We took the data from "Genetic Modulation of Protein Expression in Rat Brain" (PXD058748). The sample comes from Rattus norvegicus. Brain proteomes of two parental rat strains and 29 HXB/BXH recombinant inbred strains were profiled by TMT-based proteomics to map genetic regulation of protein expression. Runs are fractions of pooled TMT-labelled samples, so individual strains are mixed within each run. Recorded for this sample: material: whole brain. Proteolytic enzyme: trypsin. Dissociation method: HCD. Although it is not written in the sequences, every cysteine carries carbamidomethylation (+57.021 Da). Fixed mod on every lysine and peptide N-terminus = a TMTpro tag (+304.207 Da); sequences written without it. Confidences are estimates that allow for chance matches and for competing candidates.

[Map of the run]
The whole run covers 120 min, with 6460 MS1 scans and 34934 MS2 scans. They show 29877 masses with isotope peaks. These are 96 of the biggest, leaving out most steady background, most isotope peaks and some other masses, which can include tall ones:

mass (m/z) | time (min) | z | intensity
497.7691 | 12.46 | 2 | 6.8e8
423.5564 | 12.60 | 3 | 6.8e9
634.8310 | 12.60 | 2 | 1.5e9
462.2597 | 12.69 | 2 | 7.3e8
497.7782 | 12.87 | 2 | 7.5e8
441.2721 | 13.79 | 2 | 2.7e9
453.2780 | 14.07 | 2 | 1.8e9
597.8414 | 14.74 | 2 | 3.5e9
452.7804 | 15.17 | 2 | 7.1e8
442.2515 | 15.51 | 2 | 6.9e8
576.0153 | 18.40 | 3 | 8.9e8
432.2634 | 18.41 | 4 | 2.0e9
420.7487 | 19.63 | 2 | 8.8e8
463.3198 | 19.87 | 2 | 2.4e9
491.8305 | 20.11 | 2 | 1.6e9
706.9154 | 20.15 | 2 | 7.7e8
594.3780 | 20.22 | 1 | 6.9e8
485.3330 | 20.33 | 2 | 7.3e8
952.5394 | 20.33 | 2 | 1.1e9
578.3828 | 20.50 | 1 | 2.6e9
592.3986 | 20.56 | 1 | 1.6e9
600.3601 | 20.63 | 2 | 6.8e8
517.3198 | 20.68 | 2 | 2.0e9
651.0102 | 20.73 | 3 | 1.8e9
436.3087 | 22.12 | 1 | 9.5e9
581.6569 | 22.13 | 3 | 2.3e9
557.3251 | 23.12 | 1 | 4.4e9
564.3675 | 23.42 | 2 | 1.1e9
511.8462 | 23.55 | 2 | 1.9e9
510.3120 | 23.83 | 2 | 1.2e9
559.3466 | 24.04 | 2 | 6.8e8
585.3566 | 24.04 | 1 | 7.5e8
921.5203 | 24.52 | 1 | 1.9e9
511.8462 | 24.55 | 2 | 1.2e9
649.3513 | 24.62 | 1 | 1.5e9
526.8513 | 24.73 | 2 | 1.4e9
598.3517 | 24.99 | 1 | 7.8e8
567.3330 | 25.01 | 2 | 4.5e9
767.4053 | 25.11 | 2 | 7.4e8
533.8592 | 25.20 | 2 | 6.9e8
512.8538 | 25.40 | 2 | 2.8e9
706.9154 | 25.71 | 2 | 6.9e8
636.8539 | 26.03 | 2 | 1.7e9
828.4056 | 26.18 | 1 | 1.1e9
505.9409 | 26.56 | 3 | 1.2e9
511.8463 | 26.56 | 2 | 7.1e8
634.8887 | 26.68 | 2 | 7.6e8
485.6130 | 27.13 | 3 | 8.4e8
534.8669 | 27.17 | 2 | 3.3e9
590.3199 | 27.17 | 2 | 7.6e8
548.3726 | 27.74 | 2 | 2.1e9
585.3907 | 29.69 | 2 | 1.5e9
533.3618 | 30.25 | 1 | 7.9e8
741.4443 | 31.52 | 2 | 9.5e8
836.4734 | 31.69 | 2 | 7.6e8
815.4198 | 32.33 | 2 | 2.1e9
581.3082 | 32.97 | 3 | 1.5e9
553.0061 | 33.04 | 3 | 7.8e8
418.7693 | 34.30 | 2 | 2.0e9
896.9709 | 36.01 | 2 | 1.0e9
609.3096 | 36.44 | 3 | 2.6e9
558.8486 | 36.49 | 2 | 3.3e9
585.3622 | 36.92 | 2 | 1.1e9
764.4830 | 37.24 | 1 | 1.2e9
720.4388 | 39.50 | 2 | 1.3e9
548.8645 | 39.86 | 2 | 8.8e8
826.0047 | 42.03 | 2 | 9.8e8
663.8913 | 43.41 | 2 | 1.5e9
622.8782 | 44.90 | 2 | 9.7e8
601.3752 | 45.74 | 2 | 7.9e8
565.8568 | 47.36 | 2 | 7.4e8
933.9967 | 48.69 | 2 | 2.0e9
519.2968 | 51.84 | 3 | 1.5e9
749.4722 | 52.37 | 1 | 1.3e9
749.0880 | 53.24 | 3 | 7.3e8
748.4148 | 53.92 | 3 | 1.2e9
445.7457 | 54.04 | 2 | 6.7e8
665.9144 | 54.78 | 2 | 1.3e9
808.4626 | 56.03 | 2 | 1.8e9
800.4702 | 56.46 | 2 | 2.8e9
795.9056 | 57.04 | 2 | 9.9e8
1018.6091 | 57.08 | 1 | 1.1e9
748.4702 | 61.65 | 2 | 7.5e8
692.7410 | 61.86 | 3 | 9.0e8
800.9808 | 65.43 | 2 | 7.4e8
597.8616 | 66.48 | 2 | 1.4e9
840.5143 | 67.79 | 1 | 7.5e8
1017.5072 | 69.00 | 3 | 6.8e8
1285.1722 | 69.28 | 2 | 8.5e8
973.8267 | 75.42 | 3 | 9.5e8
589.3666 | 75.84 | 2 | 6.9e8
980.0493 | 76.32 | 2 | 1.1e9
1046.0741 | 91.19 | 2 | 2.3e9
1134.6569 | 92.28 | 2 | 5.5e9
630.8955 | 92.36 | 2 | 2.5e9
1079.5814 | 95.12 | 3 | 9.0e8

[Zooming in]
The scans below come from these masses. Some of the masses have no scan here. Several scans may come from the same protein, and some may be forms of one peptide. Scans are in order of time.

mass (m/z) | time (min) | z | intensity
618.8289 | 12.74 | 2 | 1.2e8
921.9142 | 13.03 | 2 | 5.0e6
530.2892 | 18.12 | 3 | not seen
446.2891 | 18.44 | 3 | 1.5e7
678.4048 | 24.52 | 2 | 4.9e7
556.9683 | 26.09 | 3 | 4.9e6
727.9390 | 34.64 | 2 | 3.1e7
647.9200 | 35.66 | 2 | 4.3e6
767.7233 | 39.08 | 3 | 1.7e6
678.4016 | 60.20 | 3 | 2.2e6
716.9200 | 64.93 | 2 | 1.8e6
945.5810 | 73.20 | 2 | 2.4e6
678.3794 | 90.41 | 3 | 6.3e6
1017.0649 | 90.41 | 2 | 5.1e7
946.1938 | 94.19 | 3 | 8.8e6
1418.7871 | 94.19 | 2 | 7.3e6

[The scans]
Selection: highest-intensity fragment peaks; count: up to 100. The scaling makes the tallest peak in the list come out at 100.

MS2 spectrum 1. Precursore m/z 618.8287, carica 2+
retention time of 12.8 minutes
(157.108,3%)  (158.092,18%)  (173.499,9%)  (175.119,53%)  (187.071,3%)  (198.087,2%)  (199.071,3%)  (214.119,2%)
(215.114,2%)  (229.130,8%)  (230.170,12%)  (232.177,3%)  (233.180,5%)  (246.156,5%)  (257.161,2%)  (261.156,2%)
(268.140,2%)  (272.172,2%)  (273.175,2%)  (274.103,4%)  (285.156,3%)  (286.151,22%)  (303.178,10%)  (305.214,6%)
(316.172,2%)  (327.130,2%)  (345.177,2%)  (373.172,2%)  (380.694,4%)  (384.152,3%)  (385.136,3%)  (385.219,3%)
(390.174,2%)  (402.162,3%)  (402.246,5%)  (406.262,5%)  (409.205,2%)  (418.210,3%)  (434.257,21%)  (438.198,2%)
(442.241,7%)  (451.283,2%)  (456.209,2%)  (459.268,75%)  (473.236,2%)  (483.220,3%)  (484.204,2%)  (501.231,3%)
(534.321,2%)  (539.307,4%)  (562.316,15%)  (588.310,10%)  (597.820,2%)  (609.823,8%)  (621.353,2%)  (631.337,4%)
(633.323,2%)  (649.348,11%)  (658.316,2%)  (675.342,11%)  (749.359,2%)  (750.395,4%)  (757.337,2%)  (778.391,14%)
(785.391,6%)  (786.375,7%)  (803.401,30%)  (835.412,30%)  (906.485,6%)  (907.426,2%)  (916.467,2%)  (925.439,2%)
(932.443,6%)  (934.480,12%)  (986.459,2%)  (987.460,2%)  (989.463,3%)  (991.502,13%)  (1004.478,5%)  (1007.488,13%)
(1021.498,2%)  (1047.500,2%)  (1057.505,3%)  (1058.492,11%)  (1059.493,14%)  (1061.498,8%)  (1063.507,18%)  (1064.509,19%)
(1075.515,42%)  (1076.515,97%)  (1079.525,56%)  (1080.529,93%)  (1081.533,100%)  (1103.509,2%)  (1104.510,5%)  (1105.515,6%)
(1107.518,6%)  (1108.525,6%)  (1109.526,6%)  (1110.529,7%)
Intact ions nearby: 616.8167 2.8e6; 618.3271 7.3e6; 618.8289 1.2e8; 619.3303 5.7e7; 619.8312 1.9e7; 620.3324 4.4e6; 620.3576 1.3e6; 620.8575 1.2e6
Leading candidate: EQSEGVGAR
Probability correct: 0.99
Fragment assignments: 459.268 [y5] | 175.119 [y1] | 835.412 [b5] | 803.401 [y8] | 286.151 [y3-NH3] | 434.257 [b1] | 158.092 [y1-NH3] | 562.316 [b2] | 778.391 [b4] | 991.502 [b7] | 934.480 [b6] | 649.348 [b3] | 675.342 [y7] | 303.178 [y3] | 588.310 [y6] | 229.130 [y2-NH3] | 609.823 [p-H2O(2+)] | 442.241 [y5-NH3] | 786.375 [y8-NH3] | 906.485 [a6] | 785.391 [y8-H2O] | 305.214 [intact tag] | 402.246 [y4] | 406.262 [a1] | 246.156 [y2] | 274.103 [internal-SEG] | 631.337 [b3-H2O] | 750.395 [a4] | 385.219 [y4-NH3] | 402.162 [internal-QSEG] | 285.156 [internal-GVGA] | 157.108 [y1-H2O] | 621.353 [a3] | 658.316 [y7-NH3] | 214.119 [internal-GVG] | 534.321 [a2] | 373.172 [internal-SEGV] | 916.467 [b6-H2O]

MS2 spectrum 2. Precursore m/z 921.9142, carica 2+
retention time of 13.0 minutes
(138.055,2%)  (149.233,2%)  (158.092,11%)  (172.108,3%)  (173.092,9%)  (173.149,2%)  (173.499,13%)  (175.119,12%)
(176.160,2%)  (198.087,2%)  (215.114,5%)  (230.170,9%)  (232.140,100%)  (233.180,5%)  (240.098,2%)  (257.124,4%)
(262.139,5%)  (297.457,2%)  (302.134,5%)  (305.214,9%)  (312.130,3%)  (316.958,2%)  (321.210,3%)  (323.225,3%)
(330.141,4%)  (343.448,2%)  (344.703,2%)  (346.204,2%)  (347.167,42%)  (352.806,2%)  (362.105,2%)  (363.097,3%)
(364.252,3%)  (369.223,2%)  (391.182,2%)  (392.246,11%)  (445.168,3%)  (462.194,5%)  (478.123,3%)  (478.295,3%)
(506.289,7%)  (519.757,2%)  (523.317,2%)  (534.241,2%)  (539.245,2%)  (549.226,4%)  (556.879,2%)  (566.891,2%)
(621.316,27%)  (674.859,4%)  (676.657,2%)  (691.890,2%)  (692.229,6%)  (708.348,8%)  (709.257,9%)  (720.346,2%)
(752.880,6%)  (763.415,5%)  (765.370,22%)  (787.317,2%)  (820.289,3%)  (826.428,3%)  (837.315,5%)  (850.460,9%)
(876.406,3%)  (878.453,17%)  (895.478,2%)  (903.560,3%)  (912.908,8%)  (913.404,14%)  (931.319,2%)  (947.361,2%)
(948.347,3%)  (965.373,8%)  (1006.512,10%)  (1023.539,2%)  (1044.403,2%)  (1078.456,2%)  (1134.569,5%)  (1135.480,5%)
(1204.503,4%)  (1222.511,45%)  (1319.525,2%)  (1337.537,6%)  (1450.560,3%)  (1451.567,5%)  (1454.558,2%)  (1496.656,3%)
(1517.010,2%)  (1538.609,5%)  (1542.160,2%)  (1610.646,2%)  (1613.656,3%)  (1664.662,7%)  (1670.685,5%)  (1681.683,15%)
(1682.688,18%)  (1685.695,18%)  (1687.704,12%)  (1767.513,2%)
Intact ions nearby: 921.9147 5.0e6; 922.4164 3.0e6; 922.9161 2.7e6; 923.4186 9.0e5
Leading candidate: SNDSGIQQCSDDGR
Probability correct: 0.99
Fragment assignments: 232.140 [y2] | 1222.511 [y11] | 347.167 [y3] | 621.316 [b3] | 765.370 [b5] | 878.453 [b6] | 913.404 [p-NH3(2+)] | 175.119 [y1] | 158.092 [y1-NH3] | 392.246 [b1] | 1006.512 [b7] | 709.257 [y6] | 305.214 [intact tag] | 850.460 [a6] | 708.348 [b4] | 912.908 [p-H2O(2+)] | 965.373 [y8] | 506.289 [b2] | 692.229 [y6-NH3] | 1337.537 [y12] | 215.114 [y2-NH3] | 1135.480 [y10] | 837.315 [y7] | 1134.569 [b8] | 462.194 [y4] | 257.124 [internal-QQ] | 330.141 [y3-NH3] | 549.226 [y5] | 1204.503 [y11-H2O] | 1496.656 [b11] | 948.347 [y8-NH3] | 445.168 [y4-NH3] | 820.289 [y7-NH3] | 364.252 [a1] | 363.097 [internal-CSD] | 478.295 [a2] | 478.123 [internal-CSDD] | 1319.525 [y12-H2O] | 1078.456 [y9] | 947.361 [y8-H2O]

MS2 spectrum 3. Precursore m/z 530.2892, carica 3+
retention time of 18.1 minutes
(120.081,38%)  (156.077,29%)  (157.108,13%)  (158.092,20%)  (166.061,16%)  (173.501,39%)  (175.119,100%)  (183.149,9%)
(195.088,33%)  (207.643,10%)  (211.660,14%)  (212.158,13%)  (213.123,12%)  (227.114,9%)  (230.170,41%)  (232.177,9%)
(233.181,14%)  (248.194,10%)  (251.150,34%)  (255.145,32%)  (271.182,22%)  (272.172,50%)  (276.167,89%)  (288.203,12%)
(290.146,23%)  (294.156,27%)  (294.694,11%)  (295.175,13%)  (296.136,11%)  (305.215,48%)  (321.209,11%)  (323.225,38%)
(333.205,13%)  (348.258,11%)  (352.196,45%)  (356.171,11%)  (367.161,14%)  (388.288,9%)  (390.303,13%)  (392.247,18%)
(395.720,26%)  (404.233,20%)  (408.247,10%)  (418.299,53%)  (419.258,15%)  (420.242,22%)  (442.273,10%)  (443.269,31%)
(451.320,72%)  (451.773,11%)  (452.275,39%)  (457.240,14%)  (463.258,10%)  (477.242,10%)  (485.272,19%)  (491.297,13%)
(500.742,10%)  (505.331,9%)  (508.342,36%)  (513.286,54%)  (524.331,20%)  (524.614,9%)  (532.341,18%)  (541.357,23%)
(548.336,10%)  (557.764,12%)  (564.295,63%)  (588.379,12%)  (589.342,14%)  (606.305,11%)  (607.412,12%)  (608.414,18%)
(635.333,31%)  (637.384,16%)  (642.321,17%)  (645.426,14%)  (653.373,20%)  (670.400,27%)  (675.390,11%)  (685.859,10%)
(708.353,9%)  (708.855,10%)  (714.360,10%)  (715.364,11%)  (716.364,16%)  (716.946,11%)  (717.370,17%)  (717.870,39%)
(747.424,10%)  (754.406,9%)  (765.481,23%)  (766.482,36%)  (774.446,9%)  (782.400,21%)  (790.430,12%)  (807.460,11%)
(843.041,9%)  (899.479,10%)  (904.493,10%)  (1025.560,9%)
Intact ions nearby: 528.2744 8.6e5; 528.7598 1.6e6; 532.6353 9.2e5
Leading candidate: SGDAFHEIRPR
Probability correct: 0.95
Fragment assignments: 175.119 [y1] | 564.295 [b3] | 513.286 [y8(2+)] | 272.172 [y2] | 305.215 [intact tag] | 120.081 [imm. F] | 255.145 [y2-NH3] | 635.333 [b4] | 670.400 [y5] | 395.720 [y6-NH3(2+)] | 541.357 [y4] | 271.182 [y4(2+)] | 782.400 [b5] | 158.092 [y1-NH3] | 524.331 [y4-NH3] | 653.373 [y5-NH3] | 404.233 [y6(2+)] | 392.247 [b1] | 157.108 [y1-H2O] | 790.430 [y6-NH3] | 356.171 [internal-AFH] | 807.460 [y6] | 524.614 [p-NH3(3+)] | 1025.560 [y8] | 754.406 [a5]

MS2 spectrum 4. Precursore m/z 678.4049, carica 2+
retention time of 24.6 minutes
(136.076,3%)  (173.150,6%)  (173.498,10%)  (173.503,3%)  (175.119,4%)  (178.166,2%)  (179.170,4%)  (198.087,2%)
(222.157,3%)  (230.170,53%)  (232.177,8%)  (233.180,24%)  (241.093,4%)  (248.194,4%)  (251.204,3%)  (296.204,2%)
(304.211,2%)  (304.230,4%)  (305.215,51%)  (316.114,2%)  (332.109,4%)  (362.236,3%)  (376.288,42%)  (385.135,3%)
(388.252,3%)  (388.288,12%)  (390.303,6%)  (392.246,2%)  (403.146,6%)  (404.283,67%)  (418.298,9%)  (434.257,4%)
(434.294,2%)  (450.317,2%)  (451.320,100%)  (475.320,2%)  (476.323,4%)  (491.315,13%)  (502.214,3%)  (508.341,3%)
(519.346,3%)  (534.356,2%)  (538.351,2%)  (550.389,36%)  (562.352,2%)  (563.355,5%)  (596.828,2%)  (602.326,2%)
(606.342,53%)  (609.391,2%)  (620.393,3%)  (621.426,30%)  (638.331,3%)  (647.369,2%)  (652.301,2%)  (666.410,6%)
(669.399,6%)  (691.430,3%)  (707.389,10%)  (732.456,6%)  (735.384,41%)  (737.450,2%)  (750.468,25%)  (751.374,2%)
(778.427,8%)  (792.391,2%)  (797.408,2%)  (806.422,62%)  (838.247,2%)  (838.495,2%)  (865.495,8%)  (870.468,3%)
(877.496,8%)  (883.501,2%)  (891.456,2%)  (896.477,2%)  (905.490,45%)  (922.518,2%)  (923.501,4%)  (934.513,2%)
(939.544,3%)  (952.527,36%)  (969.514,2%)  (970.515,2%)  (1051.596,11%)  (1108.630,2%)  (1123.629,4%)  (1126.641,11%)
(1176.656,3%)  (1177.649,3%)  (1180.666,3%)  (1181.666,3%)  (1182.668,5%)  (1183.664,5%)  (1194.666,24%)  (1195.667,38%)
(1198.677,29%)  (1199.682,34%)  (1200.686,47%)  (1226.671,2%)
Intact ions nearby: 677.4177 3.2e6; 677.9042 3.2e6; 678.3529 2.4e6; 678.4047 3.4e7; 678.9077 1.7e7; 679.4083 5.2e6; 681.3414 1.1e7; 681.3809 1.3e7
Leading candidate: VSDEAVK
Probability correct: 0.99
Fragment assignments: 451.320 [y1] | 404.283 [b1] | 806.422 [b5] | 606.342 [b3] | 305.215 [intact tag] | 905.490 [b6] | 376.288 [a1] | 735.384 [b4] | 550.389 [y2] | 952.527 [y6] | 621.426 [y3] | 750.468 [y4] | 491.315 [b2] | 707.389 [a4] | 778.427 [a5] | 865.495 [y5] | 877.496 [a6] | 732.456 [y4-H2O] | 669.399 [p-H2O(2+)] | 403.146 [internal-SDEA] | 332.109 [internal-SDE] | 934.513 [y6-H2O] | 434.294 [y1-NH3] | 316.114 [internal-DEA]

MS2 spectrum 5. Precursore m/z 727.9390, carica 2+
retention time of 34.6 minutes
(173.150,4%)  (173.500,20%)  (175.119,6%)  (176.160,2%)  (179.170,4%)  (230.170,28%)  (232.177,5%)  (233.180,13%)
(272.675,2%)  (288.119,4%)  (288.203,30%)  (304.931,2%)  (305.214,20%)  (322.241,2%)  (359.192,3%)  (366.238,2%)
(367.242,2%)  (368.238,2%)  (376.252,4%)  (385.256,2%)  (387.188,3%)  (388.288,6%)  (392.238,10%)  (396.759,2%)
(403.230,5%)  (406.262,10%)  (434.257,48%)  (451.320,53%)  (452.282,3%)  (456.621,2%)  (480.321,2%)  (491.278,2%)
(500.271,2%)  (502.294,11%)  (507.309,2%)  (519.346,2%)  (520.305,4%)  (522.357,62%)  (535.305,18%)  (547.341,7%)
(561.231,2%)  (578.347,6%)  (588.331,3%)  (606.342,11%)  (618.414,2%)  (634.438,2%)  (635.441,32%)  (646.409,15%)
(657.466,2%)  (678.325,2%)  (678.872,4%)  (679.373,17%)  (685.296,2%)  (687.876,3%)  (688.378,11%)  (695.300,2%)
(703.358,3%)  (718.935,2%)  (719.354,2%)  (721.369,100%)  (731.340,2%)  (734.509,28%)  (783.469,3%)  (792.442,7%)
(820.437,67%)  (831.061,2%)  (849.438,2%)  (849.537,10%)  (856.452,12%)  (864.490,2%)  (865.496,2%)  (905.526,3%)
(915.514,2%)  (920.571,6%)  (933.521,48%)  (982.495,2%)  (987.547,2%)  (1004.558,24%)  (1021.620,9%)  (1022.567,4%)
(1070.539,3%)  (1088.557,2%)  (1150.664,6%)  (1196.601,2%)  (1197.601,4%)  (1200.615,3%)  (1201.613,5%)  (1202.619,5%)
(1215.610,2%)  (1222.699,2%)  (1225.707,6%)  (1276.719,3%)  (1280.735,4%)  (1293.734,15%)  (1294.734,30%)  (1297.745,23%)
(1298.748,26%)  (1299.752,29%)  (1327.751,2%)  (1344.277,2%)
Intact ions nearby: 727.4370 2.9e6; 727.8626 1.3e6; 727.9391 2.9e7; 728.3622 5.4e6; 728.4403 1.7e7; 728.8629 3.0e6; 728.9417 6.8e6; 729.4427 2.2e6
Leading candidate: ETADVIAK
Probability correct: 0.99
Fragment assignments: 721.369 [b4] | 820.437 [b5] | 522.357 [y2] | 451.320 [y1] | 434.257 [b1] | 933.521 [b6] | 635.441 [y3] | 734.509 [y4] | 1004.558 [b7] | 305.214 [intact tag] | 535.305 [b2] | 606.342 [b3] | 406.262 [a1] | 849.537 [y5] | 1021.620 [y7] | 792.442 [a5] | 920.571 [y6] | 578.347 [a3] | 288.119 [internal-TAD] | 452.282 [y6-NH3(2+)] | 905.526 [a6] | 387.188 [internal-TADV] | 703.358 [b4-H2O] | 588.331 [b3-H2O] | 507.309 [a2] | 718.935 [p-H2O(2+)] | 915.514 [b6-H2O] | 618.414 [y3-NH3]

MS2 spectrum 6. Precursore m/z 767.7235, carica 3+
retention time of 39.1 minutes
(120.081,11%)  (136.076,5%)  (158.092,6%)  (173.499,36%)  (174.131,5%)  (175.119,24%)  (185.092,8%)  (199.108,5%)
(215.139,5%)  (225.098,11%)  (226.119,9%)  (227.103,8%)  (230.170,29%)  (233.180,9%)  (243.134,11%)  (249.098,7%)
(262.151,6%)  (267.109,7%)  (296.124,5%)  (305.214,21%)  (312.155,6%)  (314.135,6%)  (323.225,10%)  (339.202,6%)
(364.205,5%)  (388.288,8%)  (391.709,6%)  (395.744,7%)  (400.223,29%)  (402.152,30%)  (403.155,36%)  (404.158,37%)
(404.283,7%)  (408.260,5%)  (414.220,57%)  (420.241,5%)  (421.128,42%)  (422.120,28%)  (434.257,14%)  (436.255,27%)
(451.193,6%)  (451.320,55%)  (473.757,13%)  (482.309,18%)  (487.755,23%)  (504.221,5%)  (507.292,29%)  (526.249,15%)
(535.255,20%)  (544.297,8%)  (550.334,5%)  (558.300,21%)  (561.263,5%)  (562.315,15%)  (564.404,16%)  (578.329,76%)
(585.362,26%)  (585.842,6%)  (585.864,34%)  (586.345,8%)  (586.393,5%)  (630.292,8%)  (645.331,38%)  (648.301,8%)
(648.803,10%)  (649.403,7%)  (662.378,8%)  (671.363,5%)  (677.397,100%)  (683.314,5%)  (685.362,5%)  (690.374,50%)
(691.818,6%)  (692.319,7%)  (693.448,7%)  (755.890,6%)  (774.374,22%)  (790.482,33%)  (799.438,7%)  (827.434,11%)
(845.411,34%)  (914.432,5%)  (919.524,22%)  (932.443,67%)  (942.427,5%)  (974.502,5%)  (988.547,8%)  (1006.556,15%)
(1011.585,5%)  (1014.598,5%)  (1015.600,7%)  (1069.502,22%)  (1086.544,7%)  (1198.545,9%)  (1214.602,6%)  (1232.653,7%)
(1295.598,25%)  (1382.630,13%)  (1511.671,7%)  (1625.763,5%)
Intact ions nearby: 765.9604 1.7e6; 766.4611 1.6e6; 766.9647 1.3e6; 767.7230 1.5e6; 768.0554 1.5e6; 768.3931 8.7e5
Leading candidate: MAAVLESPEHSAESPQASR
Probability correct: 0.99
Fragment assignments: 677.397 [b4] | 578.329 [b3] | 932.443 [y9] | 645.331 [y6] | 845.411 [y8] | 790.482 [b5] | 507.292 [b2] | 436.255 [b1] | 1295.598 [y12] | 175.119 [y1] | 774.374 [y7] | 1069.502 [y10] | 919.524 [b6] | 305.214 [intact tag] | 558.300 [y5] | 535.255 [y10(2+)] | 526.249 [y10-H2O(2+)] | 1006.556 [b7] | 1382.630 [y13] | 225.098 [internal-HS] | 243.134 [internal-LE] | 648.803 [y12(2+) iso1] | 1198.545 [y11] | 226.119 [internal-PQ] | 988.547 [b7-H2O] | 648.301 [y12(2+)] | 227.103 [internal-PE] | 185.092 [internal-SP] | 649.403 [a4] | 267.109 [internal-EH] | 249.098 [internal-EH-H2O] | 1232.653 [b9] | 692.319 [y13(2+) iso1] | 1511.671 [y14] | 262.151 [y2] | 451.193 [internal-SPEH] | 314.135 [internal-ESP] | 691.818 [y13(2+)] | 158.092 [y1-NH3] | 199.108 [internal-PE-CO] | 550.334 [a3] | 408.260 [a1] | 914.432 [y9-H2O] | 685.362 [b10(2+)] | 215.139 [internal-LE-CO] | 296.124 [internal-ESP-H2O]

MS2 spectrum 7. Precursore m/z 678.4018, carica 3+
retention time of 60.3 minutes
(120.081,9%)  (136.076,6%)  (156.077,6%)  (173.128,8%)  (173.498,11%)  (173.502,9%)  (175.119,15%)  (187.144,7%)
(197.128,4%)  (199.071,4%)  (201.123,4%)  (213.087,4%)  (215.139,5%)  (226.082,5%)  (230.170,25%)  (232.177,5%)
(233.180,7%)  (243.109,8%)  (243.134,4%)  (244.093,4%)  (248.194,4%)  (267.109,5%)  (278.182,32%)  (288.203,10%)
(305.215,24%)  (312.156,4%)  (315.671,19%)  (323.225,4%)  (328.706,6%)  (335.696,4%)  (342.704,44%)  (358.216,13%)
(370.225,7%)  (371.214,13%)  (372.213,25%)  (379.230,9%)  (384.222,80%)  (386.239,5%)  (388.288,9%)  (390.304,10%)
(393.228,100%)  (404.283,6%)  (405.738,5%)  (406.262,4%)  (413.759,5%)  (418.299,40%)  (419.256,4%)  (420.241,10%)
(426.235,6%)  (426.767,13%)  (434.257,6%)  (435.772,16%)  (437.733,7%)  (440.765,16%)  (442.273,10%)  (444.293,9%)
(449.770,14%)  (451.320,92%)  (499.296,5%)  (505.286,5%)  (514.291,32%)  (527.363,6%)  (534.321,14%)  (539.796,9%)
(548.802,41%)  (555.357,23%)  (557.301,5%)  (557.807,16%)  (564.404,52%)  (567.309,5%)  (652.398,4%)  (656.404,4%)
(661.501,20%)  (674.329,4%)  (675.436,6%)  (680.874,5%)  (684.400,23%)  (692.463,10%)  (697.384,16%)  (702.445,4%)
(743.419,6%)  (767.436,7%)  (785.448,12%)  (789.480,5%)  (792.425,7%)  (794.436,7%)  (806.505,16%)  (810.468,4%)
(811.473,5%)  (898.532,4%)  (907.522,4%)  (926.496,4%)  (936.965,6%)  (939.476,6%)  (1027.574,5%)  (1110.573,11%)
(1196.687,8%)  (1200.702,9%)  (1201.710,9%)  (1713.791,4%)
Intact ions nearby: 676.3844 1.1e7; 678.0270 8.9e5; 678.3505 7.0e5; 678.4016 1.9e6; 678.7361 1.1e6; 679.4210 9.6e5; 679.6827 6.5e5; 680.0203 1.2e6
Leading candidate: IHETIESINQLK
Probability correct: 0.99
Fragment assignments: 393.228 [b4(2+)] | 451.320 [y1] | 384.222 [b4-H2O(2+)] | 564.404 [y2] | 342.704 [b3(2+)] | 548.802 [b7-H2O(2+)] | 418.299 [b1] | 514.291 [b6(2+)] | 278.182 [b2(2+)] | 305.215 [intact tag] | 684.400 [b3] | 555.357 [b2] | 440.765 [b5-H2O(2+)] | 806.505 [y4] | 557.807 [b7(2+)] | 449.770 [b5(2+)] | 785.448 [b4] | 390.304 [a1] | 692.463 [y3] | 243.109 [internal-NQ] | 173.128 [internal-SI-CO] | 767.436 [b4-H2O] | 187.144 [internal-TI-CO] | 675.436 [y3-NH3] | 527.363 [a2] | 1027.574 [b6] | 267.109 [internal-HE] | 789.480 [y4-NH3] | 505.286 [b6-H2O(2+)] | 215.139 [internal-TI] | 898.532 [b5] | 243.134 [internal-IE] | 656.404 [a3] | 201.123 [internal-SI] | 197.128 [internal-TI-H2O]

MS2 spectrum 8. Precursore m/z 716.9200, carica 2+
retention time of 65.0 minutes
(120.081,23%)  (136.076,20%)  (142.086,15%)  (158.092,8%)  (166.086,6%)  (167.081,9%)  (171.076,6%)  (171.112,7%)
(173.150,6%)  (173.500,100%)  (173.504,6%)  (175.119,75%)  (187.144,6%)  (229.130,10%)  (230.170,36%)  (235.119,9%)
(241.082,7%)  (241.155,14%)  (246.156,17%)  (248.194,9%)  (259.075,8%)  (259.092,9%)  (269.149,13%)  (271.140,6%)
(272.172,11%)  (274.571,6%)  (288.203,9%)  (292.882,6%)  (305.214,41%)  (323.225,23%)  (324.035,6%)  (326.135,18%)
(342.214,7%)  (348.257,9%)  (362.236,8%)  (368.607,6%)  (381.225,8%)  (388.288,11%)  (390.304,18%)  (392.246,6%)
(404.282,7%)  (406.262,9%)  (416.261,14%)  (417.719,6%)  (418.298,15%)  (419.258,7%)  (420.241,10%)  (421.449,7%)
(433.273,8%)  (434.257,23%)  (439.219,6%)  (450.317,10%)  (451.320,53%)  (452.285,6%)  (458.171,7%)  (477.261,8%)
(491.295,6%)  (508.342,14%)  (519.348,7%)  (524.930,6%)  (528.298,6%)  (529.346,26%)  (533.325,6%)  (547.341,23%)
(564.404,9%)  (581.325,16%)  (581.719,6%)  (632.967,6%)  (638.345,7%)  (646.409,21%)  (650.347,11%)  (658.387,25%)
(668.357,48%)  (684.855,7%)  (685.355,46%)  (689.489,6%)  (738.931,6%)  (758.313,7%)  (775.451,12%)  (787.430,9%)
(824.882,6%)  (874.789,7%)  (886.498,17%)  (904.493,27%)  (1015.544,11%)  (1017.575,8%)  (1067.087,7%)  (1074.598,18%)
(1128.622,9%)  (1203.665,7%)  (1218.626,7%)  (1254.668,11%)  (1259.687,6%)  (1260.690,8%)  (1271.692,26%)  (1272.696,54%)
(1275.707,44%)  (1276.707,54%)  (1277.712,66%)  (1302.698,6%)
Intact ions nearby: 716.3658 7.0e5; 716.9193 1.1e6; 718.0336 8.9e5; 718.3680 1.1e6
Leading candidate: LEVEELGLAR
Probability correct: 0.99
Fragment assignments: 175.119 [y1] | 305.214 [intact tag] | 904.493 [b5] | 529.346 [y5] | 658.387 [y6] | 547.341 [b2] | 646.409 [b3] | 1074.598 [b7] | 390.304 [a1] | 246.156 [y2] | 886.498 [y8] | 418.298 [b1] | 416.261 [y4] | 775.451 [b4] | 1015.544 [y9] | 229.130 [y2-NH3] | 787.430 [y7] | 158.092 [y1-NH3] | 1017.575 [b6] | 519.348 [a2] | 342.214 [y3-NH3]

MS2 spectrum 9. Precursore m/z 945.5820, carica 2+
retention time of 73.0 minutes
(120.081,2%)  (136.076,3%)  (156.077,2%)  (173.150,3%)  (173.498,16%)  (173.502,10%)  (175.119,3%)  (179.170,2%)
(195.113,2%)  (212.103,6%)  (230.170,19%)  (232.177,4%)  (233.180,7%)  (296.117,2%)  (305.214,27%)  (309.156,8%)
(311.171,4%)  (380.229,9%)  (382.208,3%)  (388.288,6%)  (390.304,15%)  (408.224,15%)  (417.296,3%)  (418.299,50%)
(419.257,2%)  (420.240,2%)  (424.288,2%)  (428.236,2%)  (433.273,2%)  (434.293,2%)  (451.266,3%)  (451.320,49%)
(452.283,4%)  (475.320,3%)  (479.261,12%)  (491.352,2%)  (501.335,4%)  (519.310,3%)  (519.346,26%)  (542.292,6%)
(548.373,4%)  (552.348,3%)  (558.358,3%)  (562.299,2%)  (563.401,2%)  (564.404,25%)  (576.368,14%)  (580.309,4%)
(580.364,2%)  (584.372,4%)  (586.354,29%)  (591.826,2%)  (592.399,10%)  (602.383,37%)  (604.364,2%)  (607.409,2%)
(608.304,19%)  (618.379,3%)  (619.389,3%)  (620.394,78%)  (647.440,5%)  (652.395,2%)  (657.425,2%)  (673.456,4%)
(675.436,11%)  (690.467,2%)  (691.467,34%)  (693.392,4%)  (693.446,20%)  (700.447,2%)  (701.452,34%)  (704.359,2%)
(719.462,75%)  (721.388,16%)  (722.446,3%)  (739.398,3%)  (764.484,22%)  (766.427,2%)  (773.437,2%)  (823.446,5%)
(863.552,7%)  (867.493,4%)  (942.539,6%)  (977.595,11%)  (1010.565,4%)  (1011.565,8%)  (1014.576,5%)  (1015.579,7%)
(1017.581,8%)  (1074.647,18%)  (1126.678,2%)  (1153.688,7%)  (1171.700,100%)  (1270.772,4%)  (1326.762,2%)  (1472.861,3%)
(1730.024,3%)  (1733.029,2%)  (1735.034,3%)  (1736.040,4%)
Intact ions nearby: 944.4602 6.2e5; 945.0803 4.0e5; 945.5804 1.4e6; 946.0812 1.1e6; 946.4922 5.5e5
Leading candidate: LTTVPPNVAELK
Probability correct: 0.99
Fragment assignments: 1171.700 [y8] | 620.394 [b3] | 719.462 [b4] | 418.299 [b1] | 451.320 [y1] | 602.383 [b3-H2O] | 691.467 [a4] | 701.452 [b4-H2O] | 586.354 [y8(2+)] | 305.214 [intact tag] | 519.346 [b2] | 564.404 [y2] | 764.484 [y4] | 693.446 [y3] | 608.304 [internal-PPNVAE] | 1074.647 [y7] | 390.304 [a1] | 408.224 [internal-VPPN] | 479.261 [internal-PPNVA] | 977.595 [y6] | 675.436 [y3-H2O] | 592.399 [a3] | 309.156 [internal-PPN] | 863.552 [y5] | 1153.688 [y8-H2O] | 212.103 [internal-PN] | 501.335 [b2-H2O] | 311.171 [internal-PNV] | 1270.772 [y9] | 1472.861 [y11] | 382.208 [internal-PNVA] | 195.113 [internal-PP] | 1126.678 [b8] | 491.352 [a2] | 434.293 [y1-NH3] | 1326.762 [b10]

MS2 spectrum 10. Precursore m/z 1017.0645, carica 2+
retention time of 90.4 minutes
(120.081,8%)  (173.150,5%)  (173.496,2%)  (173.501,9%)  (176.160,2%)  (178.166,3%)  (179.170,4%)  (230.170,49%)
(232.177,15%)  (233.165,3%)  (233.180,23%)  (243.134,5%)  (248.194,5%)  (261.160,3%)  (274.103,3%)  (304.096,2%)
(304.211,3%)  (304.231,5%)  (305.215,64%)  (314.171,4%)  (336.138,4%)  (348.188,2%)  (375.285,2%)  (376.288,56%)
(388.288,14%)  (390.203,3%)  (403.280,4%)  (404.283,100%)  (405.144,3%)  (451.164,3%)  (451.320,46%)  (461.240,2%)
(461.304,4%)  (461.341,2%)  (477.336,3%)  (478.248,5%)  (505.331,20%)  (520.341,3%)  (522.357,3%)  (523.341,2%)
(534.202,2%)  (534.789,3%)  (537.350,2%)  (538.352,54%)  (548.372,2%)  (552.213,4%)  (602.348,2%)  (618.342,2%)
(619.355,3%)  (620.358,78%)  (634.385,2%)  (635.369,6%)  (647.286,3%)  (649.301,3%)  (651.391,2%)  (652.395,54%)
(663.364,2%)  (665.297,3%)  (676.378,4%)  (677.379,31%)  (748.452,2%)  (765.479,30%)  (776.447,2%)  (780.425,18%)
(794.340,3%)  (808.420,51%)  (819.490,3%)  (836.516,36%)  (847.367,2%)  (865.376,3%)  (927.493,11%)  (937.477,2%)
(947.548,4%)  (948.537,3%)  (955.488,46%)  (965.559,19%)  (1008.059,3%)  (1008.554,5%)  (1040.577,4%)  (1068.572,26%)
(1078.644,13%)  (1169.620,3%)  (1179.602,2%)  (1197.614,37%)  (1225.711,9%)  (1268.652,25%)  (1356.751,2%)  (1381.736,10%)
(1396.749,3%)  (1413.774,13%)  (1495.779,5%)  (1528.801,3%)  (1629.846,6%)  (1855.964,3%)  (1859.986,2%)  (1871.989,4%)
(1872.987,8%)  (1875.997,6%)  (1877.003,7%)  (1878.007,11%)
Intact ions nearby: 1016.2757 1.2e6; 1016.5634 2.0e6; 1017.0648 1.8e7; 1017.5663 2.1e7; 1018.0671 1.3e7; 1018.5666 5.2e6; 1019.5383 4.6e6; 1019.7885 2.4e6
Leading candidate: VTDGMFLEALNSK
Probability correct: 0.99
Fragment assignments: 404.283 [b1] | 620.358 [b3] | 305.215 [intact tag] | 376.288 [a1] | 652.395 [y3] | 538.352 [y2] | 808.420 [b5] | 955.488 [b6] | 451.320 [y1] | 1197.614 [b8] | 836.516 [y5] | 677.379 [b4] | 765.479 [y4] | 1068.572 [b7] | 1268.652 [b9] | 505.331 [b2] | 965.559 [y6] | 780.425 [a5] | 1078.644 [y7] | 1413.774 [y10] | 927.493 [a6] | 1381.736 [b10] | 1225.711 [y8] | 120.081 [imm. F] | 635.369 [y3-NH3] | 1629.846 [y12] | 1495.779 [b11] | 243.134 [internal-LE] | 1008.554 [p-NH3(2+)] | 1040.577 [a7] | 314.171 [internal-LEA] | 336.138 [internal-GMF] | 947.548 [y6-H2O] | 261.160 [internal-FL] | 1169.620 [a8] | 390.203 [internal-FLE] | 233.165 [internal-FL-CO] | 819.490 [y5-NH3] | 1008.059 [p-H2O(2+)] | 1528.801 [y11] | 405.144 [internal-TDGM] | 274.103 [internal-TDG] | 520.341 [y2-H2O] | 477.336 [a2] | 1396.749 [y10-NH3] | 451.164 [internal-DGMF] | 948.537 [y6-NH3] | 461.240 [internal-FLEA] | 304.096 [internal-DGM] | 602.348 [b3-H2O] | 634.385 [y3-H2O] | 1179.602 [b8-H2O] | 937.477 [b6-H2O] | 748.452 [y4-NH3] | 1356.751 [y9]

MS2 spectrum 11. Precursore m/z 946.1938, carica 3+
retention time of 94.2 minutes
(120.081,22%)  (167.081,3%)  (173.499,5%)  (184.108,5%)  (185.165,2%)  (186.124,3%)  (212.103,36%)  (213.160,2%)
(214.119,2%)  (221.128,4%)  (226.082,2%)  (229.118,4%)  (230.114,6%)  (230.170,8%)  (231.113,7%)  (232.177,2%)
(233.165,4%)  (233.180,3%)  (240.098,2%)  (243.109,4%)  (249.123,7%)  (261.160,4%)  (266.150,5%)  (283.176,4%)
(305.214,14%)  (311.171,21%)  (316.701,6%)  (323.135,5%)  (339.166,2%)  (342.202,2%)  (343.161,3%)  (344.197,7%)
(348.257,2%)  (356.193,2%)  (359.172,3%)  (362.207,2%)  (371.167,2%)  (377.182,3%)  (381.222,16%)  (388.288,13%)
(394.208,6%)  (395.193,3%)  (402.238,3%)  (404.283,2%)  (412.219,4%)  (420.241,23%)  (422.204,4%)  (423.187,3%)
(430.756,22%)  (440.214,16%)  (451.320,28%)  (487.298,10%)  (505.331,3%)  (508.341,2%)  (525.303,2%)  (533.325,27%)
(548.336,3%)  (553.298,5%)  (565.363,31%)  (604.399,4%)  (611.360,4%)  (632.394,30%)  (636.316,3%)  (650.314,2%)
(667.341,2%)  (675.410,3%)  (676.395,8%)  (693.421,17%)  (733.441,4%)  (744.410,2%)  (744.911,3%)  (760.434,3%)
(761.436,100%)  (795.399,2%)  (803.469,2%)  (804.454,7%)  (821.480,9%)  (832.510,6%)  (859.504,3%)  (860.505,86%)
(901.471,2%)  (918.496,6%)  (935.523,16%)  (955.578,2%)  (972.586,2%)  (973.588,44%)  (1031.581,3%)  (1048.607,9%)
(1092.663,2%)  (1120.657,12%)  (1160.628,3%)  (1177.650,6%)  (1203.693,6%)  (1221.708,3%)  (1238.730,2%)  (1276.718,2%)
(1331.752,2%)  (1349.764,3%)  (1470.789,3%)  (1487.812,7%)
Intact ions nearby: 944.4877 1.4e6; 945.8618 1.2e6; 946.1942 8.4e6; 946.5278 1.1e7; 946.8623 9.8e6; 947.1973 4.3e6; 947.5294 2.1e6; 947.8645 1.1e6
Leading candidate: DIVEVLFTQPNVELNQQNK
Probability correct: 0.99
Fragment assignments: 761.436 [b4] | 860.505 [b5] | 973.588 [b6] | 212.103 [internal-PN] | 565.363 [y2] | 632.394 [b3] | 451.320 [y1] | 533.325 [b2] | 420.241 [b1] | 120.081 [imm. F] | 311.171 [internal-PNV] | 693.421 [y3] | 440.214 [internal-PNVE] | 935.523 [y5] | 305.214 [intact tag] | 1120.657 [b7] | 1048.607 [y6] | 821.480 [y4] | 676.395 [y3-NH3] | 344.197 [internal-LFT-H2O] | 249.123 [internal-FT] | 1487.812 [y10] | 804.454 [y4-NH3] | 231.113 [internal-FT-H2O] | 1177.650 [y7] | 1203.693 [b8-H2O] | 832.510 [a5] | 918.496 [y5-NH3] | 230.114 [internal-TQ] | 184.108 [internal-PN-CO] | 553.298 [internal-PNVEL] | 733.441 [a4] | 233.165 [internal-LF-CO] | 261.160 [internal-LF] | 243.109 [internal-NQ] | 229.118 [internal-VE] | 604.399 [a3] | 221.128 [internal-FT-CO] | 1470.789 [y10-NH3] | 505.331 [a2] | 186.124 [internal-NV-CO] | 1221.708 [b8] | 1160.628 [y7-NH3] | 1349.764 [b9] | 548.336 [y2-NH3] | 343.161 [internal-NVE] | 359.172 [internal-FTQ-H2O] | 675.410 [y3-H2O] | 744.911 [y10(2+) iso1] | 1031.581 [y6-NH3] | 377.182 [internal-FTQ] | 667.341 [internal-PNVELN] | 1331.752 [b9-H2O] | 1092.663 [a7] | 744.410 [y10(2+)] | 1276.718 [y8] | 803.469 [y4-H2O] | 214.119 [internal-NV] | 342.202 [internal-IVE] | 185.165 [internal-IV-CO] | 371.167 [internal-NQQ] | 213.160 [internal-IV] | 362.207 [internal-LFT] | 955.578 [b6-H2O] | 356.193 [internal-LNQ]

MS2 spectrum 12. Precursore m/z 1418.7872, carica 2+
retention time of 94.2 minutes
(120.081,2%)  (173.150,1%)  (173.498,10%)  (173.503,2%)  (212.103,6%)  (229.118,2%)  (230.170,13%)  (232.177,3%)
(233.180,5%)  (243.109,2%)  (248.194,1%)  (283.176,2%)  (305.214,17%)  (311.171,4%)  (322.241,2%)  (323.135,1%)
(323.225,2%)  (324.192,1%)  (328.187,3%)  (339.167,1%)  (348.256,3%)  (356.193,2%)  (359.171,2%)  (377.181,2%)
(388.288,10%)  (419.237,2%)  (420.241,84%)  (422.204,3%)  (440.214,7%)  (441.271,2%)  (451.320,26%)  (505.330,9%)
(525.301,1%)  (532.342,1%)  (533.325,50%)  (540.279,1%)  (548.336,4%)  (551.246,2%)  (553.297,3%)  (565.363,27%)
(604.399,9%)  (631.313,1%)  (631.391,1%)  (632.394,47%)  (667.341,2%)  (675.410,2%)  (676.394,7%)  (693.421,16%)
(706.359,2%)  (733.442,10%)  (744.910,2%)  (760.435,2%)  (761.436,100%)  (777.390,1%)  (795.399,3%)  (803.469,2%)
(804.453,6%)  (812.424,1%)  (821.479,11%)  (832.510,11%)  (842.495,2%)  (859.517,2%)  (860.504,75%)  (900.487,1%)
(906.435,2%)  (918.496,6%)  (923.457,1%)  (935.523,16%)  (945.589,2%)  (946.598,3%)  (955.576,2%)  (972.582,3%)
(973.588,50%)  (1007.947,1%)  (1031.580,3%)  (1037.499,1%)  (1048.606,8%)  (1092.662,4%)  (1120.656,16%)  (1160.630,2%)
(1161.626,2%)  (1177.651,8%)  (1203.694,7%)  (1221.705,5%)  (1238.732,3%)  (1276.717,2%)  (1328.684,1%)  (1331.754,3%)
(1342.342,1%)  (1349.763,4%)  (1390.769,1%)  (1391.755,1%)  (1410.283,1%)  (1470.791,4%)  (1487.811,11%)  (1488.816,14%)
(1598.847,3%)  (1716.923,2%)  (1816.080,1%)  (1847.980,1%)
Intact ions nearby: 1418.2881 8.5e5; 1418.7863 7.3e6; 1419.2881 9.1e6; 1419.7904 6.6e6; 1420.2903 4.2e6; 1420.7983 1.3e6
The same neutral mass as scan 11, at another charge and at about the same time. Shared peaks include scan 11's y2, y3, y4, y5, y6, y7, y8 and y10.
Leading candidate: DIVEVLFTQPNVELNQQNK
Probability correct: 0.99
Fragment assignments: 761.436 [b4] | 420.241 [b1] | 860.504 [b5] | 973.588 [b6] | 533.325 [b2] | 632.394 [b3] | 565.363 [y2] | 451.320 [y1] | 305.214 [intact tag] | 935.523 [y5] | 693.421 [y3] | 1120.656 [b7] | 1488.816 [y10 iso1] | 832.510 [a5] | 821.479 [y4] | 1487.811 [y10] | 733.442 [a4] | 604.399 [a3] | 505.330 [a2] | 1048.606 [y6] | 1177.651 [y7] | 1203.694 [b8-H2O] | 440.214 [internal-PNVE] | 676.394 [y3-NH3] | 804.453 [y4-NH3] | 212.103 [internal-PN] | 918.496 [y5-NH3] | 1221.705 [b8] | 1092.662 [a7] | 1470.791 [y10-NH3] | 1349.763 [b9] | 548.336 [y2-NH3] | 311.171 [internal-PNV] | 328.187 [internal-VEV] | 553.297 [internal-PNVEL] | 1331.754 [b9-H2O] | 1031.580 [y6-NH3] | 1598.847 [y11-NH3] | 229.118 [internal-VE] | 675.410 [y3-H2O] | 945.589 [a6] | 667.341 [internal-PNVELN] | 803.469 [y4-H2O] | 842.495 [b5-H2O] | 1716.923 [y12] | 955.576 [b6-H2O] | 359.171 [internal-FTQ-H2O] | 356.193 [internal-LNQ] | 441.271 [internal-IVEV] | 377.181 [internal-FTQ] | 243.109 [internal-NQ] | 1276.717 [y8] | 1161.626 [y7-NH3 iso1] | 1160.630 [y7-NH3] | 120.081 [imm. F] | 1410.283 [p-NH3(2+)] | 1390.769 [y9]

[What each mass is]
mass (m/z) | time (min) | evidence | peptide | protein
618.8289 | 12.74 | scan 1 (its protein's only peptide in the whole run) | EQSEGVGAR | Pir (rests on one peptide)
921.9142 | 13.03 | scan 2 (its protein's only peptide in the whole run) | SNDSGIQQCSDDGR | Acap2 (rests on one peptide)
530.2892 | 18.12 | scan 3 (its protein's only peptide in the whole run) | SGDAFHEIRPR | Galnt17 (rests on one peptide)
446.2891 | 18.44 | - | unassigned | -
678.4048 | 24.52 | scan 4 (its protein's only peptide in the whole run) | VSDEAVK | Ppm1b (rests on one peptide)
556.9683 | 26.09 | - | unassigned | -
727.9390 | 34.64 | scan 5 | ETADVIAK | Trappc3
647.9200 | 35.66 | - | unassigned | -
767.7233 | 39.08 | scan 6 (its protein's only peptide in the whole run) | MAAVLESPEHSAESPQASR | Ppdpf (rests on one peptide)
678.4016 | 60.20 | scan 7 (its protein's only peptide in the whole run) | IHETIESINQLK | Smarcd2 (rests on one peptide)
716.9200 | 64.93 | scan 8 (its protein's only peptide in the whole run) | LEVEELGLAR | Tspyl5 (rests on one peptide)
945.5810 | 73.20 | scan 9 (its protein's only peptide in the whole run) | LTTVPPNVAELK | Rsu1 (rests on one peptide)
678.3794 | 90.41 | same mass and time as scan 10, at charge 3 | VTDGMFLEALNSK | Myo1d
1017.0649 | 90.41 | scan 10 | VTDGMFLEALNSK | Myo1d
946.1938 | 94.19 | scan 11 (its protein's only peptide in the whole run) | DIVEVLFTQPNVELNQQNK | Ostf1 (rests on one peptide)
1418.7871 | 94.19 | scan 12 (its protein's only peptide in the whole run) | DIVEVLFTQPNVELNQQNK | Ostf1 (rests on one peptide)